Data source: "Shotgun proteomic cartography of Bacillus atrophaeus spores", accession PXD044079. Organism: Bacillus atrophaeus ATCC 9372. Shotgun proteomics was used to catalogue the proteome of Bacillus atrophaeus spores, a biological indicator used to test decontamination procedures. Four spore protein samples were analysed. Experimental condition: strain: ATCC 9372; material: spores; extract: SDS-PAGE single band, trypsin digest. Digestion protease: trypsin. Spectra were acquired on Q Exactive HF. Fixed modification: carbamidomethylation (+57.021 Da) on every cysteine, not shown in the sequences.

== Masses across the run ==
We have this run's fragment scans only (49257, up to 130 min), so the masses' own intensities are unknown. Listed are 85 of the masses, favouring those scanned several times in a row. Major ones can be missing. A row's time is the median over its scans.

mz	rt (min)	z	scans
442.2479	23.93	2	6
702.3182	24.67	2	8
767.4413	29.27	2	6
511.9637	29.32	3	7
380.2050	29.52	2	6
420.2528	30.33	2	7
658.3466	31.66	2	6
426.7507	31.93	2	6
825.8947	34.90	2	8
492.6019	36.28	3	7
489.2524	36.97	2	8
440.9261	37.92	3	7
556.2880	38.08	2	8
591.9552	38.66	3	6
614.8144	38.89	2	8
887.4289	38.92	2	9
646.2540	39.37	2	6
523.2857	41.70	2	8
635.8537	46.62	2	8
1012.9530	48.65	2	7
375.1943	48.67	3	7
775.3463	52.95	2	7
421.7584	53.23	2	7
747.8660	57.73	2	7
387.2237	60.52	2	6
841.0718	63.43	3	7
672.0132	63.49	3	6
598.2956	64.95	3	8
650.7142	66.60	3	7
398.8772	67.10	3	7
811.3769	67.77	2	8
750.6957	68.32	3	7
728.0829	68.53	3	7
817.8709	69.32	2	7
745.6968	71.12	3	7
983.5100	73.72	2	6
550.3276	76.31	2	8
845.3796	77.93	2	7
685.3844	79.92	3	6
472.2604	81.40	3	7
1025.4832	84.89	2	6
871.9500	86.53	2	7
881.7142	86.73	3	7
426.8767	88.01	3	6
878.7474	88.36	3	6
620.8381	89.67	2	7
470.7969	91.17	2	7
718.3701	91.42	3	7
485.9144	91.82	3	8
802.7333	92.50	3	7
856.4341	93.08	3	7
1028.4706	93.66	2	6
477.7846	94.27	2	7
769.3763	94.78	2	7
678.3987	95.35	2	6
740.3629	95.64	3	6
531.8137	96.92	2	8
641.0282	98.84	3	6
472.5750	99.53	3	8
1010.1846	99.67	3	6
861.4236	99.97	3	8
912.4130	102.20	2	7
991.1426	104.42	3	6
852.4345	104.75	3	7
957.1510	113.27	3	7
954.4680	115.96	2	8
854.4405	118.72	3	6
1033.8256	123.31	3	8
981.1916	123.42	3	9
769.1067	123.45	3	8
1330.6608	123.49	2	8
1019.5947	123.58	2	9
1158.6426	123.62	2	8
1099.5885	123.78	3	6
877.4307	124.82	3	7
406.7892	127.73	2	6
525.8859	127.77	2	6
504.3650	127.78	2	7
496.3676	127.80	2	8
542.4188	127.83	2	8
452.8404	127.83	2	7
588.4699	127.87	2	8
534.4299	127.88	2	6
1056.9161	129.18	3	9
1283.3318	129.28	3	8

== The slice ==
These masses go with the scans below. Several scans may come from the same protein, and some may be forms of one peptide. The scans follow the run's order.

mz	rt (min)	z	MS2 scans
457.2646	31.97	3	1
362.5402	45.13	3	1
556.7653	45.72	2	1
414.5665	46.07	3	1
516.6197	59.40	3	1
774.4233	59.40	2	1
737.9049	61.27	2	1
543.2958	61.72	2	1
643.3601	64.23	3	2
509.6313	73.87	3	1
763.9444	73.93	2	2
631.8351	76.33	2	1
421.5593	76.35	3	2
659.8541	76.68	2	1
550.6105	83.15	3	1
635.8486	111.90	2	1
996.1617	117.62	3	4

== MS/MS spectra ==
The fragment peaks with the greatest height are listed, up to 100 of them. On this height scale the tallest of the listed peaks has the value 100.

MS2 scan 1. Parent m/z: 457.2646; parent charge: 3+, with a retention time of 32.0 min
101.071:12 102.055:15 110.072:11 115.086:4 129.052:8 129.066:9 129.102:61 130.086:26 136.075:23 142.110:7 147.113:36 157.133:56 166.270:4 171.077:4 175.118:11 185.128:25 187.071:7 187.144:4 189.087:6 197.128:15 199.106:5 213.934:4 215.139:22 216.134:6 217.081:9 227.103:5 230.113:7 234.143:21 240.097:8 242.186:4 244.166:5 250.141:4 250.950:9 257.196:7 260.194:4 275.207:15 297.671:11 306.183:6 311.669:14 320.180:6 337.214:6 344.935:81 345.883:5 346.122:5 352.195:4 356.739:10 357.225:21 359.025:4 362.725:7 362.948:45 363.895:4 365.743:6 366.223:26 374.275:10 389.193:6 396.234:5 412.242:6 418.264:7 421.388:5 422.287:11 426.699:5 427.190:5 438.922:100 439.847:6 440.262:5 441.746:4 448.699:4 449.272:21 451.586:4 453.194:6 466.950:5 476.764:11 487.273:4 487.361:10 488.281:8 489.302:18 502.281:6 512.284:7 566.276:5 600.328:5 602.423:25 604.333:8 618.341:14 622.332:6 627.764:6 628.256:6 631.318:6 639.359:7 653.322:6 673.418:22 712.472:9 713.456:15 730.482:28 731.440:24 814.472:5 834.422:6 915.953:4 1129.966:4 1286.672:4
Identified fragments: 147.113 (y_1+), 234.143 (y_2+), 418.264 (y_4+), 489.302 (y_5+), 618.341 (y_6+), 731.440 (y_7+), 366.223 (y_7++), 639.359 (b_5+), 320.180 (b_5++), 476.764 (b_8++), 512.284 (b_9++), 129.102 (y_1-H2O+), 130.086 (y_1-NH3+), 216.134 (y_2-H2O+), 600.328 (y_6-H2O+), 396.234 (b_3-NH3+), 622.332 (b_5-NH3+), 311.669 (b_5-NH3++), 451.586 (precursor-NH3+++), 101.071 (Imm-Q), 102.055 (Imm-E)
Top candidate: KRQPELEAALSK - 99%

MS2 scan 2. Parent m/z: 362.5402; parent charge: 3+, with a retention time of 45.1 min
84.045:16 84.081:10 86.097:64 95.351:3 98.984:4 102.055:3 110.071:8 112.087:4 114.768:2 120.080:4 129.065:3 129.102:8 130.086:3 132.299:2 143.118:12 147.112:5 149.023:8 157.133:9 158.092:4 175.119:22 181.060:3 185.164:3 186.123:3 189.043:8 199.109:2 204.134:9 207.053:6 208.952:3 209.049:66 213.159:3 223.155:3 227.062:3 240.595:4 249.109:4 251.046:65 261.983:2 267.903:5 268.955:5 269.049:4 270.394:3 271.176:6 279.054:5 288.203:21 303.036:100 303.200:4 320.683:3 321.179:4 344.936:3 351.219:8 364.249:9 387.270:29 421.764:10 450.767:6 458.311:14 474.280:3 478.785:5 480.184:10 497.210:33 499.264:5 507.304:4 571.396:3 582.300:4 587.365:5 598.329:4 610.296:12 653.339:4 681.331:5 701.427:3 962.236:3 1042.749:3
Identified fragments: 175.119 (y_1+), 288.203 (y_2+), 387.270 (y_3+), 458.311 (y_4+), 571.396 (y_5+), 364.249 (y_6++), 421.764 (y_7++), 478.785 (y_8++), 158.092 (y_1-NH3+), 271.176 (y_2-NH3+), 497.210 (b_4-H2O+), 249.109 (b_4-H2O++), 610.296 (b_5-H2O+), 681.331 (b_6-H2O+), 102.055 (a_1+), 499.264 (internal NDRL), 84.045 (Imm-E-H2O), 86.097 (Imm-L/I), 112.087 (Imm-R-NH3)
Top candidate: ENDRLAVLR - 99%

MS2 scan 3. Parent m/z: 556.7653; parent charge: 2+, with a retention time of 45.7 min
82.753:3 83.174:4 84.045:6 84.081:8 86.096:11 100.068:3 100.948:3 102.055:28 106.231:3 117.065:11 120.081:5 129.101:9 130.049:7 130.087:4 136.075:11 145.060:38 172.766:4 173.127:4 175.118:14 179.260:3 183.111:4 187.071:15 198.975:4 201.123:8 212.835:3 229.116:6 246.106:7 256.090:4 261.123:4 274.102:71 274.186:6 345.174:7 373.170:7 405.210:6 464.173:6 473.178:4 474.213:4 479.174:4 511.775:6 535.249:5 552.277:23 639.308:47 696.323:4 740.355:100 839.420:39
Identified fragments: 175.118 (y_1+), 405.210 (y_3+), 552.277 (y_4+), 639.308 (y_5+), 740.355 (y_6+), 839.420 (y_7+), 145.060 (b_2+), 274.102 (b_3+), 373.170 (b_4+), 474.213 (b_5+), 535.249 (y_4-NH3+), 256.090 (b_3-H2O+), 117.065 (a_2+), 246.106 (a_3+), 345.174 (a_4+), 173.127 (internal VT-CO), 183.111 (internal VT-H2O), 187.071 (internal GE), 201.123 (internal VT), 229.116 (internal EV), 84.045 (Imm-E-H2O), 102.055 (Imm-E), 120.081 (Imm-F)
Top candidate: SGEVTSFTER - 99%

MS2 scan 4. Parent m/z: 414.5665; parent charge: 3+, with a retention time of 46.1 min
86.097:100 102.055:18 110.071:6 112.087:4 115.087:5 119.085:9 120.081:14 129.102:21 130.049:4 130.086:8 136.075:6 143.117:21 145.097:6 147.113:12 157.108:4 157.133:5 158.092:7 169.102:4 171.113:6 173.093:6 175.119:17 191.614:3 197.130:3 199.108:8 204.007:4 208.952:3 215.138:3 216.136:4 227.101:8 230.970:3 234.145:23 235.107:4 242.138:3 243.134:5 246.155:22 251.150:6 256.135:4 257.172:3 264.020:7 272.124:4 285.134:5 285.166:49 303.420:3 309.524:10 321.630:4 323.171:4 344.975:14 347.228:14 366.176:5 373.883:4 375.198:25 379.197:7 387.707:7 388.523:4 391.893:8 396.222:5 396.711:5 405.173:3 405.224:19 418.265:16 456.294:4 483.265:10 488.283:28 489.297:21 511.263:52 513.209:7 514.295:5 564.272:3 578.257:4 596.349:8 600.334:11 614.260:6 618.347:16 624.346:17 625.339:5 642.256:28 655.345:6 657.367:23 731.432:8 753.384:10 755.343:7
Relative to scan 1, this peptide measures about 128.09 Da lighter. Recurring here: scan 1's y_1+, y_2+, y_4+, y_5+, y_6+ and y_7+. Shifted by that mass, divided by the ion's charge: scan 1's b_5+ to 511.263 (b_4+ here), b_5++ to 256.135 (b_4++ here).
Identified fragments: 147.113 (y_1+), 234.145 (y_2+), 347.228 (y_3+), 418.265 (y_4+), 489.297 (y_5+), 618.347 (y_6+), 731.432 (y_7+), 285.166 (b_2+), 191.614 (b_3++), 511.263 (b_4+), 256.135 (b_4++), 624.346 (b_5+), 753.384 (b_6+), 129.102 (y_1-H2O+), 130.086 (y_1-NH3+), 216.136 (y_2-H2O+), 600.334 (y_6-H2O+), 257.172 (a_2+), 483.265 (a_4+), 596.349 (a_5+), 199.108 (internal PE-CO), 215.138 (internal EL-CO), 227.101 (internal PE), 243.134 (internal EL), 272.124 (internal EAA), 86.097 (Imm-L/I), 102.055 (Imm-E), 112.087 (Imm-R-NH3)
Top candidate: RQPELEAALSK - 99%
Likely co-fragmented peptide: IHDM(ox)ELLEAR, 3+, precursor 414.88. Ions: 175.119 (y_1+), 246.155 (y_2+), 251.150 (b_2+), 366.176 (b_3+), 375.198 (y_3+), 488.283 (y_4+), 513.209 (b_4+), 642.256 (b_5+), 755.343 (b_6+)

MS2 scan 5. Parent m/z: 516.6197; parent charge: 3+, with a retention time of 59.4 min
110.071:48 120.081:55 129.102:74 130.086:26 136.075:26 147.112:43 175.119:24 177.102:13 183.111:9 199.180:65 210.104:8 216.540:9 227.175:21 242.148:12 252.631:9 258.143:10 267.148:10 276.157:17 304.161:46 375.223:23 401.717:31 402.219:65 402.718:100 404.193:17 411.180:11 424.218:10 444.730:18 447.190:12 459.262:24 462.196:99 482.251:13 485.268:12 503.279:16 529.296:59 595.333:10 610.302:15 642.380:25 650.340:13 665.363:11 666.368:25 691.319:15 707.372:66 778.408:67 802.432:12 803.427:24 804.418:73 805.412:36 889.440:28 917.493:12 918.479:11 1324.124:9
Identified fragments: 147.112 (y_1+), 276.157 (y_2+), 375.223 (y_3+), 503.279 (y_4+), 650.340 (y_5+), 707.372 (y_6+), 778.408 (y_7+), 595.333 (y_11++), 529.296 (b_5+), 642.380 (b_6+), 129.102 (y_1-H2O+), 130.086 (y_1-NH3+), 258.143 (y_2-H2O+), 485.268 (y_4-H2O+), 889.440 (y_8-NH3+), 444.730 (y_8-H2O++), 404.193 (internal QAGF), 120.081 (Imm-F)
Top candidate: TKEAVLQAGFQVEK - 99%

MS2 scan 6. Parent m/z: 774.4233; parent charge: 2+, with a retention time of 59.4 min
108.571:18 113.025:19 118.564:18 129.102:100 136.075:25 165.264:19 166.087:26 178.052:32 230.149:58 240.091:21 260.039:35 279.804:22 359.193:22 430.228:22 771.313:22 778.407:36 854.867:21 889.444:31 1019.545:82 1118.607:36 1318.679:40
Identified fragments: 778.407 (y_7+), 1019.545 (y_9+), 1118.607 (y_10+), 1318.679 (y_12+), 230.149 (b_2+), 359.193 (b_3+), 430.228 (b_4+), 129.102 (y_1-H2O+), 889.444 (y_8-NH3+)
Top candidate: TKEAVLQAGFQVEK - 90%

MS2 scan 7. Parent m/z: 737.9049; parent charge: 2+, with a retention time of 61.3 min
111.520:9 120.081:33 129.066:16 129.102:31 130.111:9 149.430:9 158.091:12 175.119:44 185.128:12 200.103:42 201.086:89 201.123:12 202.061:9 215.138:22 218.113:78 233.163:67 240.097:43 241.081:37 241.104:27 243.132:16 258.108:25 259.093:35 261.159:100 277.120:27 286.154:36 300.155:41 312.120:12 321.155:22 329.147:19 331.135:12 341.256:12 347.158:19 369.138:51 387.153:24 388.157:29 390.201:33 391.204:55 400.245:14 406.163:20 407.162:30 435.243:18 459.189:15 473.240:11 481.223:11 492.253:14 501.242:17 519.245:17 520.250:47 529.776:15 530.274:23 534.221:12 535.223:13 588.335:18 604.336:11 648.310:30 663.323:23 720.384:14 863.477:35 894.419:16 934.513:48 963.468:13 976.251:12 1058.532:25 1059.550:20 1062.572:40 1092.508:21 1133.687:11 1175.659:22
Identified fragments: 175.119 (y_1+), 863.477 (y_7+), 934.513 (y_8+), 1062.572 (y_9+), 1175.659 (y_10+), 588.335 (y_10++), 201.086 (b_2+), 300.155 (b_3+), 158.091 (y_1-NH3+), 120.081 (Imm-F)
Top candidate: EAVLQAGFQVEKR - 99%

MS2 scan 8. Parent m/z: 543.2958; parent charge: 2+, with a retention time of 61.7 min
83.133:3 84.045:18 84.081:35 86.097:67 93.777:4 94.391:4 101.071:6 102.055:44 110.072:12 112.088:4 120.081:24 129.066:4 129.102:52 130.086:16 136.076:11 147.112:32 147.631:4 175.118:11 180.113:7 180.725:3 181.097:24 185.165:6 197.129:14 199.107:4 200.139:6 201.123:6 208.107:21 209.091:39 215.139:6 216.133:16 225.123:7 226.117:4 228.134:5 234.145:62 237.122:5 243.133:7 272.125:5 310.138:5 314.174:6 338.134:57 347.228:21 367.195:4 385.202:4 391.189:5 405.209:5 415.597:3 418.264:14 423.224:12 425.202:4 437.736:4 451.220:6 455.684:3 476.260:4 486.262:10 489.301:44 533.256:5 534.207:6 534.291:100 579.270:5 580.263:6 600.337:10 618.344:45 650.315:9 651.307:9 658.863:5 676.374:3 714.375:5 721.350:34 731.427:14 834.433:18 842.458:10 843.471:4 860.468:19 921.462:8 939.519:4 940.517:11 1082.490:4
Compared with scan 4, the neutral mass is about 156.10 Da lighter. Shared peaks include that scan's y_1+, y_2+, y_3+, y_4+, y_5+, y_6+ and y_7+.
Identified fragments: 147.112 (y_1+), 234.145 (y_2+), 347.228 (y_3+), 418.264 (y_4+), 489.301 (y_5+), 618.344 (y_6+), 731.427 (y_7+), 860.468 (y_8+), 226.117 (b_2+), 129.102 (y_1-H2O+), 130.086 (y_1-NH3+), 216.133 (y_2-H2O+), 600.337 (y_6-H2O+), 842.458 (y_8-H2O+), 939.519 (y_9-H2O+), 208.107 (b_2-H2O+), 209.091 (b_2-NH3+), 338.134 (b_3-NH3+), 451.220 (b_4-NH3+), 579.270 (b_5-H2O+), 580.263 (b_5-NH3+), 650.315 (b_6-H2O+), 721.350 (b_7-H2O+), 834.433 (b_8-H2O+), 921.462 (b_9-H2O+), 101.071 (a_1+), 534.291 (precursor-H2O++), 201.123 (internal LS), 215.139 (internal EL-CO), 225.123 (internal EL-H2O), 243.133 (internal EL), 272.125 (internal EAA), 84.045 (Imm-E-H2O), 84.081 (Imm-K-NH3), 86.097 (Imm-L/I), 102.055 (Imm-E)
Top candidate: QPELEAALSK - 99%

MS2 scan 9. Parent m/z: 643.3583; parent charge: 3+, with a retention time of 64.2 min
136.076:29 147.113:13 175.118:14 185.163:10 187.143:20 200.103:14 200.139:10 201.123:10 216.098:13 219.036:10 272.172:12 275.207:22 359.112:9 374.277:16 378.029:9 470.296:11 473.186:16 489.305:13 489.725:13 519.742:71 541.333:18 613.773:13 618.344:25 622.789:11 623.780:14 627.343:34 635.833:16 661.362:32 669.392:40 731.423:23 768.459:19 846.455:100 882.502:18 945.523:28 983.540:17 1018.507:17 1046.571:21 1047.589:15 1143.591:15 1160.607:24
Identified fragments: 147.113 (y_1+), 275.207 (y_2+), 374.277 (y_3+), 489.305 (y_4+), 618.344 (y_5+), 731.423 (y_6+), 846.455 (y_7+), 945.523 (y_8+), 1046.571 (y_9+), 1160.607 (y_10+), 470.296 (b_4+), 541.333 (b_5+), 669.392 (b_6+), 768.459 (b_7+), 882.502 (b_8+), 1143.591 (y_10-NH3+), 200.103 (internal AQ), 201.123 (internal TV), 216.098 (internal NT), 473.186 (internal DIED)
Top candidate: KVEIAQVNTVDIEDVKK - 90%

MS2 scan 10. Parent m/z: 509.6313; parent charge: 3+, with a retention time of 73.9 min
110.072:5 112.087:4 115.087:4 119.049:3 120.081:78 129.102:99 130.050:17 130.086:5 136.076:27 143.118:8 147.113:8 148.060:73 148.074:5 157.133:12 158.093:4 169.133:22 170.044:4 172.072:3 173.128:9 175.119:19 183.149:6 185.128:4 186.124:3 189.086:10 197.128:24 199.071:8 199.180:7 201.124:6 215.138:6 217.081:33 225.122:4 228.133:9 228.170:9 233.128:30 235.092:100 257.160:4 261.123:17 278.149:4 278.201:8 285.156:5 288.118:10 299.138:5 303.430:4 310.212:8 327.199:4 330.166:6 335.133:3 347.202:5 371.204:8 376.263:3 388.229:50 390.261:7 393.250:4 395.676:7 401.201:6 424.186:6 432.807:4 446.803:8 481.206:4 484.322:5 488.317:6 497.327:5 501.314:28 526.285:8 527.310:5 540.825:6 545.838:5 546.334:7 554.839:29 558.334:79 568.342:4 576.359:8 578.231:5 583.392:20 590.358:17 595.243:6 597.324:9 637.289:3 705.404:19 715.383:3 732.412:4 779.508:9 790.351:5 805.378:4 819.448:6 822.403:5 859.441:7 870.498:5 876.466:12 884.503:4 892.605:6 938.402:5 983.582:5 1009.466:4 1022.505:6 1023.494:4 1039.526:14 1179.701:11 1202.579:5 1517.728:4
Identified fragments: 148.060 (y_1+), 235.092 (y_2+), 129.102 (b_2++), 484.322 (b_4+), 583.392 (b_5+), 779.508 (b_7+), 390.261 (b_7++), 892.605 (b_8+), 446.803 (b_8++), 497.327 (b_9++), 554.839 (b_10++), 1179.701 (b_11+), 590.358 (b_11++), 130.050 (y_1-H2O+), 217.081 (y_2-H2O+), 330.166 (y_3-H2O+), 401.201 (y_4-H2O+), 488.317 (b_9-H2O++), 545.838 (b_10-H2O++), 288.118 (internal TDA), 310.212 (internal PVL), 526.285 (internal PVLTD), 597.324 (internal PVLTDA)
Top candidate: KKQVVPVLTDAISE - 99%
Likely co-fragmented peptide: VKPYYGNFGINVR, 3+, precursor 509.61. Ions: 175.119 (y_1+), 228.170 (b_2+), 388.229 (y_3+), 501.314 (y_4+), 558.334 (y_5+), 705.404 (y_6+), 819.448 (y_7+), 876.466 (y_8+), 1039.526 (y_9+)

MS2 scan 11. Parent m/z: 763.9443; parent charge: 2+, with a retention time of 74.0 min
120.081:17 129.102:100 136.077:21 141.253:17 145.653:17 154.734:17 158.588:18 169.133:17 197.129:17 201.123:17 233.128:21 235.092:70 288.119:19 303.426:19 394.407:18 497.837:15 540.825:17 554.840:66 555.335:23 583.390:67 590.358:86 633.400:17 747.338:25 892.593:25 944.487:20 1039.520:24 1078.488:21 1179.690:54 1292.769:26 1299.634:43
Same neutral mass as scan 10, in a different charge state and at about the same time. Shared peaks include that scan's b_5+, b_8+, b_10++, b_11+, b_11++ and y_2+.
Identified fragments: 235.092 (y_2+), 944.487 (y_9+), 583.390 (b_5+), 892.593 (b_8+), 554.840 (b_10++), 1179.690 (b_11+), 590.358 (b_11++), 1292.769 (b_12+), 169.133 (internal VP-CO), 197.129 (internal VP), 201.123 (internal IS), 288.119 (internal TDA)
Top candidate: KKQVVPVLTDAISE - 90%

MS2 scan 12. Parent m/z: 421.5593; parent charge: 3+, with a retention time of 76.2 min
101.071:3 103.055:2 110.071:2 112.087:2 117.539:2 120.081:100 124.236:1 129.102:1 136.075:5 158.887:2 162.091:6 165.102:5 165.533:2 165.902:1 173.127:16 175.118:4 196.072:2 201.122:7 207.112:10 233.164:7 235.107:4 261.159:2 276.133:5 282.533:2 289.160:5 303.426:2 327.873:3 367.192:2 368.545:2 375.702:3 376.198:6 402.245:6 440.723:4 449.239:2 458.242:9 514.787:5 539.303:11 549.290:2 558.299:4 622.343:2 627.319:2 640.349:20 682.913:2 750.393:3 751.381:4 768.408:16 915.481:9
Identified fragments: 175.118 (y_1+), 289.160 (y_2+), 402.245 (y_3+), 539.303 (y_4+), 640.349 (y_5+), 768.408 (y_6+), 915.481 (y_7+), 458.242 (y_7++), 514.787 (y_8++), 558.299 (y_9++), 235.107 (b_2+), 622.343 (y_5-H2O+), 750.393 (y_6-H2O+), 751.381 (y_6-NH3+), 375.702 (y_6-H2O++), 376.198 (y_6-NH3++), 449.239 (y_7-H2O++), 549.290 (y_9-H2O++), 207.112 (a_2+), 173.127 (internal SL-CO), 201.122 (internal SL), 233.164 (internal LF-CO), 261.159 (internal LF), 276.133 (internal FQ), 101.071 (Imm-Q), 110.071 (Imm-H), 112.087 (Imm-R-NH3), 120.081 (Imm-F)
Top candidate: FSLFQTHLNR - 99%

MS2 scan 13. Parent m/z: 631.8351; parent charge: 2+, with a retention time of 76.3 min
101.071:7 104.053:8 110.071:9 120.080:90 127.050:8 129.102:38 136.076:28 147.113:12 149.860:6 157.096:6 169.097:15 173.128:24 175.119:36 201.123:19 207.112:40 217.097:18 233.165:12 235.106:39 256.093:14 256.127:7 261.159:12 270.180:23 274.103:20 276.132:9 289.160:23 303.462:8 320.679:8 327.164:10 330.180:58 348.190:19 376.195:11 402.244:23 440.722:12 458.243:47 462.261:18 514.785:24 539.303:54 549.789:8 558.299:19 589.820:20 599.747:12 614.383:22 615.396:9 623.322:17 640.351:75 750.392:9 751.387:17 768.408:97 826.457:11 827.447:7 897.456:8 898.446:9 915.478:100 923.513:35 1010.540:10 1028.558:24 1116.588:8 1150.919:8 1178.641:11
Same neutral mass as scan 12, in a different charge state and at about the same time. Recurring here: scan 12's y_3+, y_4+, y_5+, y_6+, y_7+, y_7++, y_8++ and y_9++.
Identified fragments: 175.119 (y_1+), 289.160 (y_2+), 402.244 (y_3+), 539.303 (y_4+), 640.351 (y_5+), 320.679 (y_5++), 768.408 (y_6+), 915.478 (y_7+), 458.243 (y_7++), 1028.558 (y_8+), 514.785 (y_8++), 558.299 (y_9++), 235.106 (b_2+), 348.190 (b_3+), 623.322 (b_5+), 750.392 (y_6-H2O+), 751.387 (y_6-NH3+), 376.195 (y_6-NH3++), 897.456 (y_7-H2O+), 898.446 (y_7-NH3+), 1010.540 (y_8-H2O+), 549.789 (y_9-NH3++), 217.097 (b_2-H2O+), 330.180 (b_3-H2O+), 207.112 (a_2+), 173.128 (internal SL-CO), 201.123 (internal SL), 233.165 (internal LF-CO), 261.159 (internal LF), 276.132 (internal FQ), 101.071 (Imm-Q), 110.071 (Imm-H), 120.080 (Imm-F)
Top candidate: FSLFQTHLNR - 99%

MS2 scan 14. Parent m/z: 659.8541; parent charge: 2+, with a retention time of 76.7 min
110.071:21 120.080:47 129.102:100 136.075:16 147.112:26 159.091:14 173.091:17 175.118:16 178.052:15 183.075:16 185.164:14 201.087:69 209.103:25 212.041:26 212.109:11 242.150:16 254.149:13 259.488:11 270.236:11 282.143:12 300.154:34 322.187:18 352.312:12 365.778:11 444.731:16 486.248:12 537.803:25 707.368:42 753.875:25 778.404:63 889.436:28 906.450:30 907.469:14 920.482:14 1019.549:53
Relative to scan 7, the neutral mass is about 156.10 Da lighter. The peaks in common include that scan's b_2+ and b_3+. Shifted by that mass: scan 7's y_7+ to 707.368 (y_6+ here), y_8+ to 778.404 (y_7+ here), y_9+ to 906.450 (y_8+ here), y_10+ to 1019.549 (y_9+ here).
Identified fragments: 147.112 (y_1+), 707.368 (y_6+), 778.404 (y_7+), 906.450 (y_8+), 1019.549 (y_9+), 201.087 (b_2+), 300.154 (b_3+), 129.102 (y_1-H2O+), 486.248 (y_4-NH3+), 889.436 (y_8-NH3+), 444.731 (y_8-H2O++), 183.075 (b_2-H2O+), 282.143 (b_3-H2O+), 173.091 (a_2+), 242.150 (internal LQ), 120.080 (Imm-F)
Top candidate: EAVLQAGFQVEK - 99%

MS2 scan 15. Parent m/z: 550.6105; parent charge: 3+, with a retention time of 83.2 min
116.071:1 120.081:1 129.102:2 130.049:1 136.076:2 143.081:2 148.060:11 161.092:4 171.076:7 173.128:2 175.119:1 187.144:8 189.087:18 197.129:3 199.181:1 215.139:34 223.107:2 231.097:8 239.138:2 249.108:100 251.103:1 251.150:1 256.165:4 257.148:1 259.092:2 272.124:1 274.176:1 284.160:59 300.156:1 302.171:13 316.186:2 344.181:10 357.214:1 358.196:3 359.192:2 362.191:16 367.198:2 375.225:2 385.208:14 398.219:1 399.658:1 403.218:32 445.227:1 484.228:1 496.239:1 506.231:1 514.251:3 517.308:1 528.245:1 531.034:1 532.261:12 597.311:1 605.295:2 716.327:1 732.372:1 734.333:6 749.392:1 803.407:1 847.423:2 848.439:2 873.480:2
Identified fragments: 732.372 (y_6+), 803.407 (y_7+), 605.295 (b_5+), 734.333 (b_6+), 847.423 (b_7+), 189.087 (y_2-H2O+), 302.171 (y_3-H2O+), 716.327 (b_6-H2O+), 120.081 (Imm-F), 136.076 (Imm-Y)
Top candidate: SPKYEEIAQFHLST - 90%

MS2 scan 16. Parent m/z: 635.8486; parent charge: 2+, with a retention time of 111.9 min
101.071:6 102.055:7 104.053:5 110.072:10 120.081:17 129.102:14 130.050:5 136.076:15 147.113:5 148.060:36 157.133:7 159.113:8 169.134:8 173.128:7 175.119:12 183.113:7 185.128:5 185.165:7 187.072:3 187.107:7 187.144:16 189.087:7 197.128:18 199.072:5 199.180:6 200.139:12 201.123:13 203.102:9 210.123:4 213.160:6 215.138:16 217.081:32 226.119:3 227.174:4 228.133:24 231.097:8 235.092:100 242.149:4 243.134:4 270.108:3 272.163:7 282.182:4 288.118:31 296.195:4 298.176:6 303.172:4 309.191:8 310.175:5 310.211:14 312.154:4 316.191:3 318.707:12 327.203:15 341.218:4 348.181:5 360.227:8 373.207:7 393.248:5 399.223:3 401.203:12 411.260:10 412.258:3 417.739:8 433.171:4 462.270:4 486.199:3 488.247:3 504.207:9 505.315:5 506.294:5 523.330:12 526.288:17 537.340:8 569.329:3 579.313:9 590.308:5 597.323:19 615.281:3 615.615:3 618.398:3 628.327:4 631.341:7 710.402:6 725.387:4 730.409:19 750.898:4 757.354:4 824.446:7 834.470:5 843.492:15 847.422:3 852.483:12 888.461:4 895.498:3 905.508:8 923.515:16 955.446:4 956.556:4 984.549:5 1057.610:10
Against scan 10, this peptide measures about 256.19 Da lighter. Recurring here: scan 10's y_1+ and y_2+. Moved by the same mass: scan 10's b_4+ to 228.133 (b_2+ here), b_5+ to 327.203 (b_3+ here), b_7+ to 523.330 (b_5+ here), b_11+ to 923.515 (b_9+ here).
Identified fragments: 148.060 (y_1+), 235.092 (y_2+), 348.181 (y_3+), 228.133 (b_2+), 327.203 (b_3+), 523.330 (b_5+), 852.483 (b_8+), 923.515 (b_9+), 130.050 (y_1-H2O+), 217.081 (y_2-H2O+), 401.203 (y_4-H2O+), 210.123 (b_2-H2O+), 309.191 (b_3-H2O+), 310.175 (b_3-NH3+), 505.315 (b_5-H2O+), 506.294 (b_5-NH3+), 618.398 (b_6-H2O+), 834.470 (b_8-H2O+), 905.508 (b_9-H2O+), 101.071 (a_1+), 200.139 (a_2+), 270.108 (internal TDA-H2O), 272.163 (internal AIS), 288.118 (internal TDA), 296.195 (internal VVP), 310.211 (internal PVL), 411.260 (internal PVLT), 526.288 (internal PVLTD), 597.323 (internal PVLTDA), 102.055 (Imm-E)
Top candidate: QVVPVLTDAISE - 99%

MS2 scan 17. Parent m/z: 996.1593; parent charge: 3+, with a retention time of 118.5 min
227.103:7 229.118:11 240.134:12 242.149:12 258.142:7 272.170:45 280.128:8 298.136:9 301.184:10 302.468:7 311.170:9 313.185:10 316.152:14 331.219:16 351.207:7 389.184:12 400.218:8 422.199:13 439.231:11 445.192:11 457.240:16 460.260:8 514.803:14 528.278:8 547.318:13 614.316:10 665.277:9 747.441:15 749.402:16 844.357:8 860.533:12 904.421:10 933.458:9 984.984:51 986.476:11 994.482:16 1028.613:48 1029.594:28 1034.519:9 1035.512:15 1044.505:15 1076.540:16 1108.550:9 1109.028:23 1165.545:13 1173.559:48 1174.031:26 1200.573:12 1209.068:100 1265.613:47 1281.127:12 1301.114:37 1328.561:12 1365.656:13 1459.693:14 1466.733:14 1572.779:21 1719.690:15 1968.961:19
Identified fragments: 331.219 (y_2+), 749.402 (y_6+), 1044.505 (y_18++), 1109.028 (y_19++), 1173.559 (y_20++), 1209.068 (y_21++), 1265.613 (y_22++), 1301.114 (y_23++), 258.142 (b_3+), 457.240 (b_5+), 1968.961 (y_17-H2O+), 984.984 (y_17-H2O++), 1035.512 (y_18-H2O++), 240.134 (b_3-H2O+), 439.231 (b_5-H2O+), 229.118 (internal ID), 242.149 (internal LQ), 313.185 (internal LQA), 400.218 (internal SLQA)
Top candidate: GSLQAIAEETETFSVQFGNIDVFGDRR - 90%

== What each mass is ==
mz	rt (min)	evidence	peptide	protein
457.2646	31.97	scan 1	KRQPELEAALSK	ppaC
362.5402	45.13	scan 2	ENDRLAVLR	RNA 2',3'-cyclic phosphodiesterase (A0ABN3ZGZ5)
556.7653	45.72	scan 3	SGEVTSFTER	RNA 2',3'-cyclic phosphodiesterase (A0ABN3ZGZ5)
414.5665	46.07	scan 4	RQPELEAALSK	ppaC
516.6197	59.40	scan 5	TKEAVLQAGFQVEK	RNA 2',3'-cyclic phosphodiesterase (A0ABN3ZGZ5)
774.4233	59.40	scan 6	TKEAVLQAGFQVEK	RNA 2',3'-cyclic phosphodiesterase (A0ABN3ZGZ5)
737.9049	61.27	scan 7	EAVLQAGFQVEKR	RNA 2',3'-cyclic phosphodiesterase (A0ABN3ZGZ5)
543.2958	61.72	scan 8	QPELEAALSK	ppaC
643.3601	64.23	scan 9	KVEIAQVNTVDIEDVKK	ppaC
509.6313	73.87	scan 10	KKQVVPVLTDAISE	ppaC
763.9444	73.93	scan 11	KKQVVPVLTDAISE	ppaC
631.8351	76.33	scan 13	FSLFQTHLNR	RNA 2',3'-cyclic phosphodiesterase (A0ABN3ZGZ5)
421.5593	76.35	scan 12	FSLFQTHLNR	RNA 2',3'-cyclic phosphodiesterase (A0ABN3ZGZ5)
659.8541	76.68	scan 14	EAVLQAGFQVEK	RNA 2',3'-cyclic phosphodiesterase (A0ABN3ZGZ5)
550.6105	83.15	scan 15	SPKYEEIAQFHLST	RNA 2',3'-cyclic phosphodiesterase (A0ABN3ZGZ5)
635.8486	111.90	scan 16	QVVPVLTDAISE	ppaC
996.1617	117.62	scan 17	GSLQAIAEETETFSVQFGNIDVFGDRR	RNA 2',3'-cyclic phosphodiesterase (A0ABN3ZGZ5)

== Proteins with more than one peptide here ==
- Scans 1, 4, 8, 9, 10, 11 and 16: 6 peptides of Probable manganese-dependent inorganic pyrophosphatase (ppaC, A0ABM5M2X3). These scans cover residues 213-240 and 296-309 of its 309 residues.
- Scans 2, 3, 5, 6, 7, 12, 13, 14, 15 and 17: 8 peptides of RNA 2',3'-cyclic phosphodiesterase (BATR1942_12785, A0ABN3ZGZ5). These scans cover residues 63-89, 100-108, 111-125 and 151-184 of its 184 residues.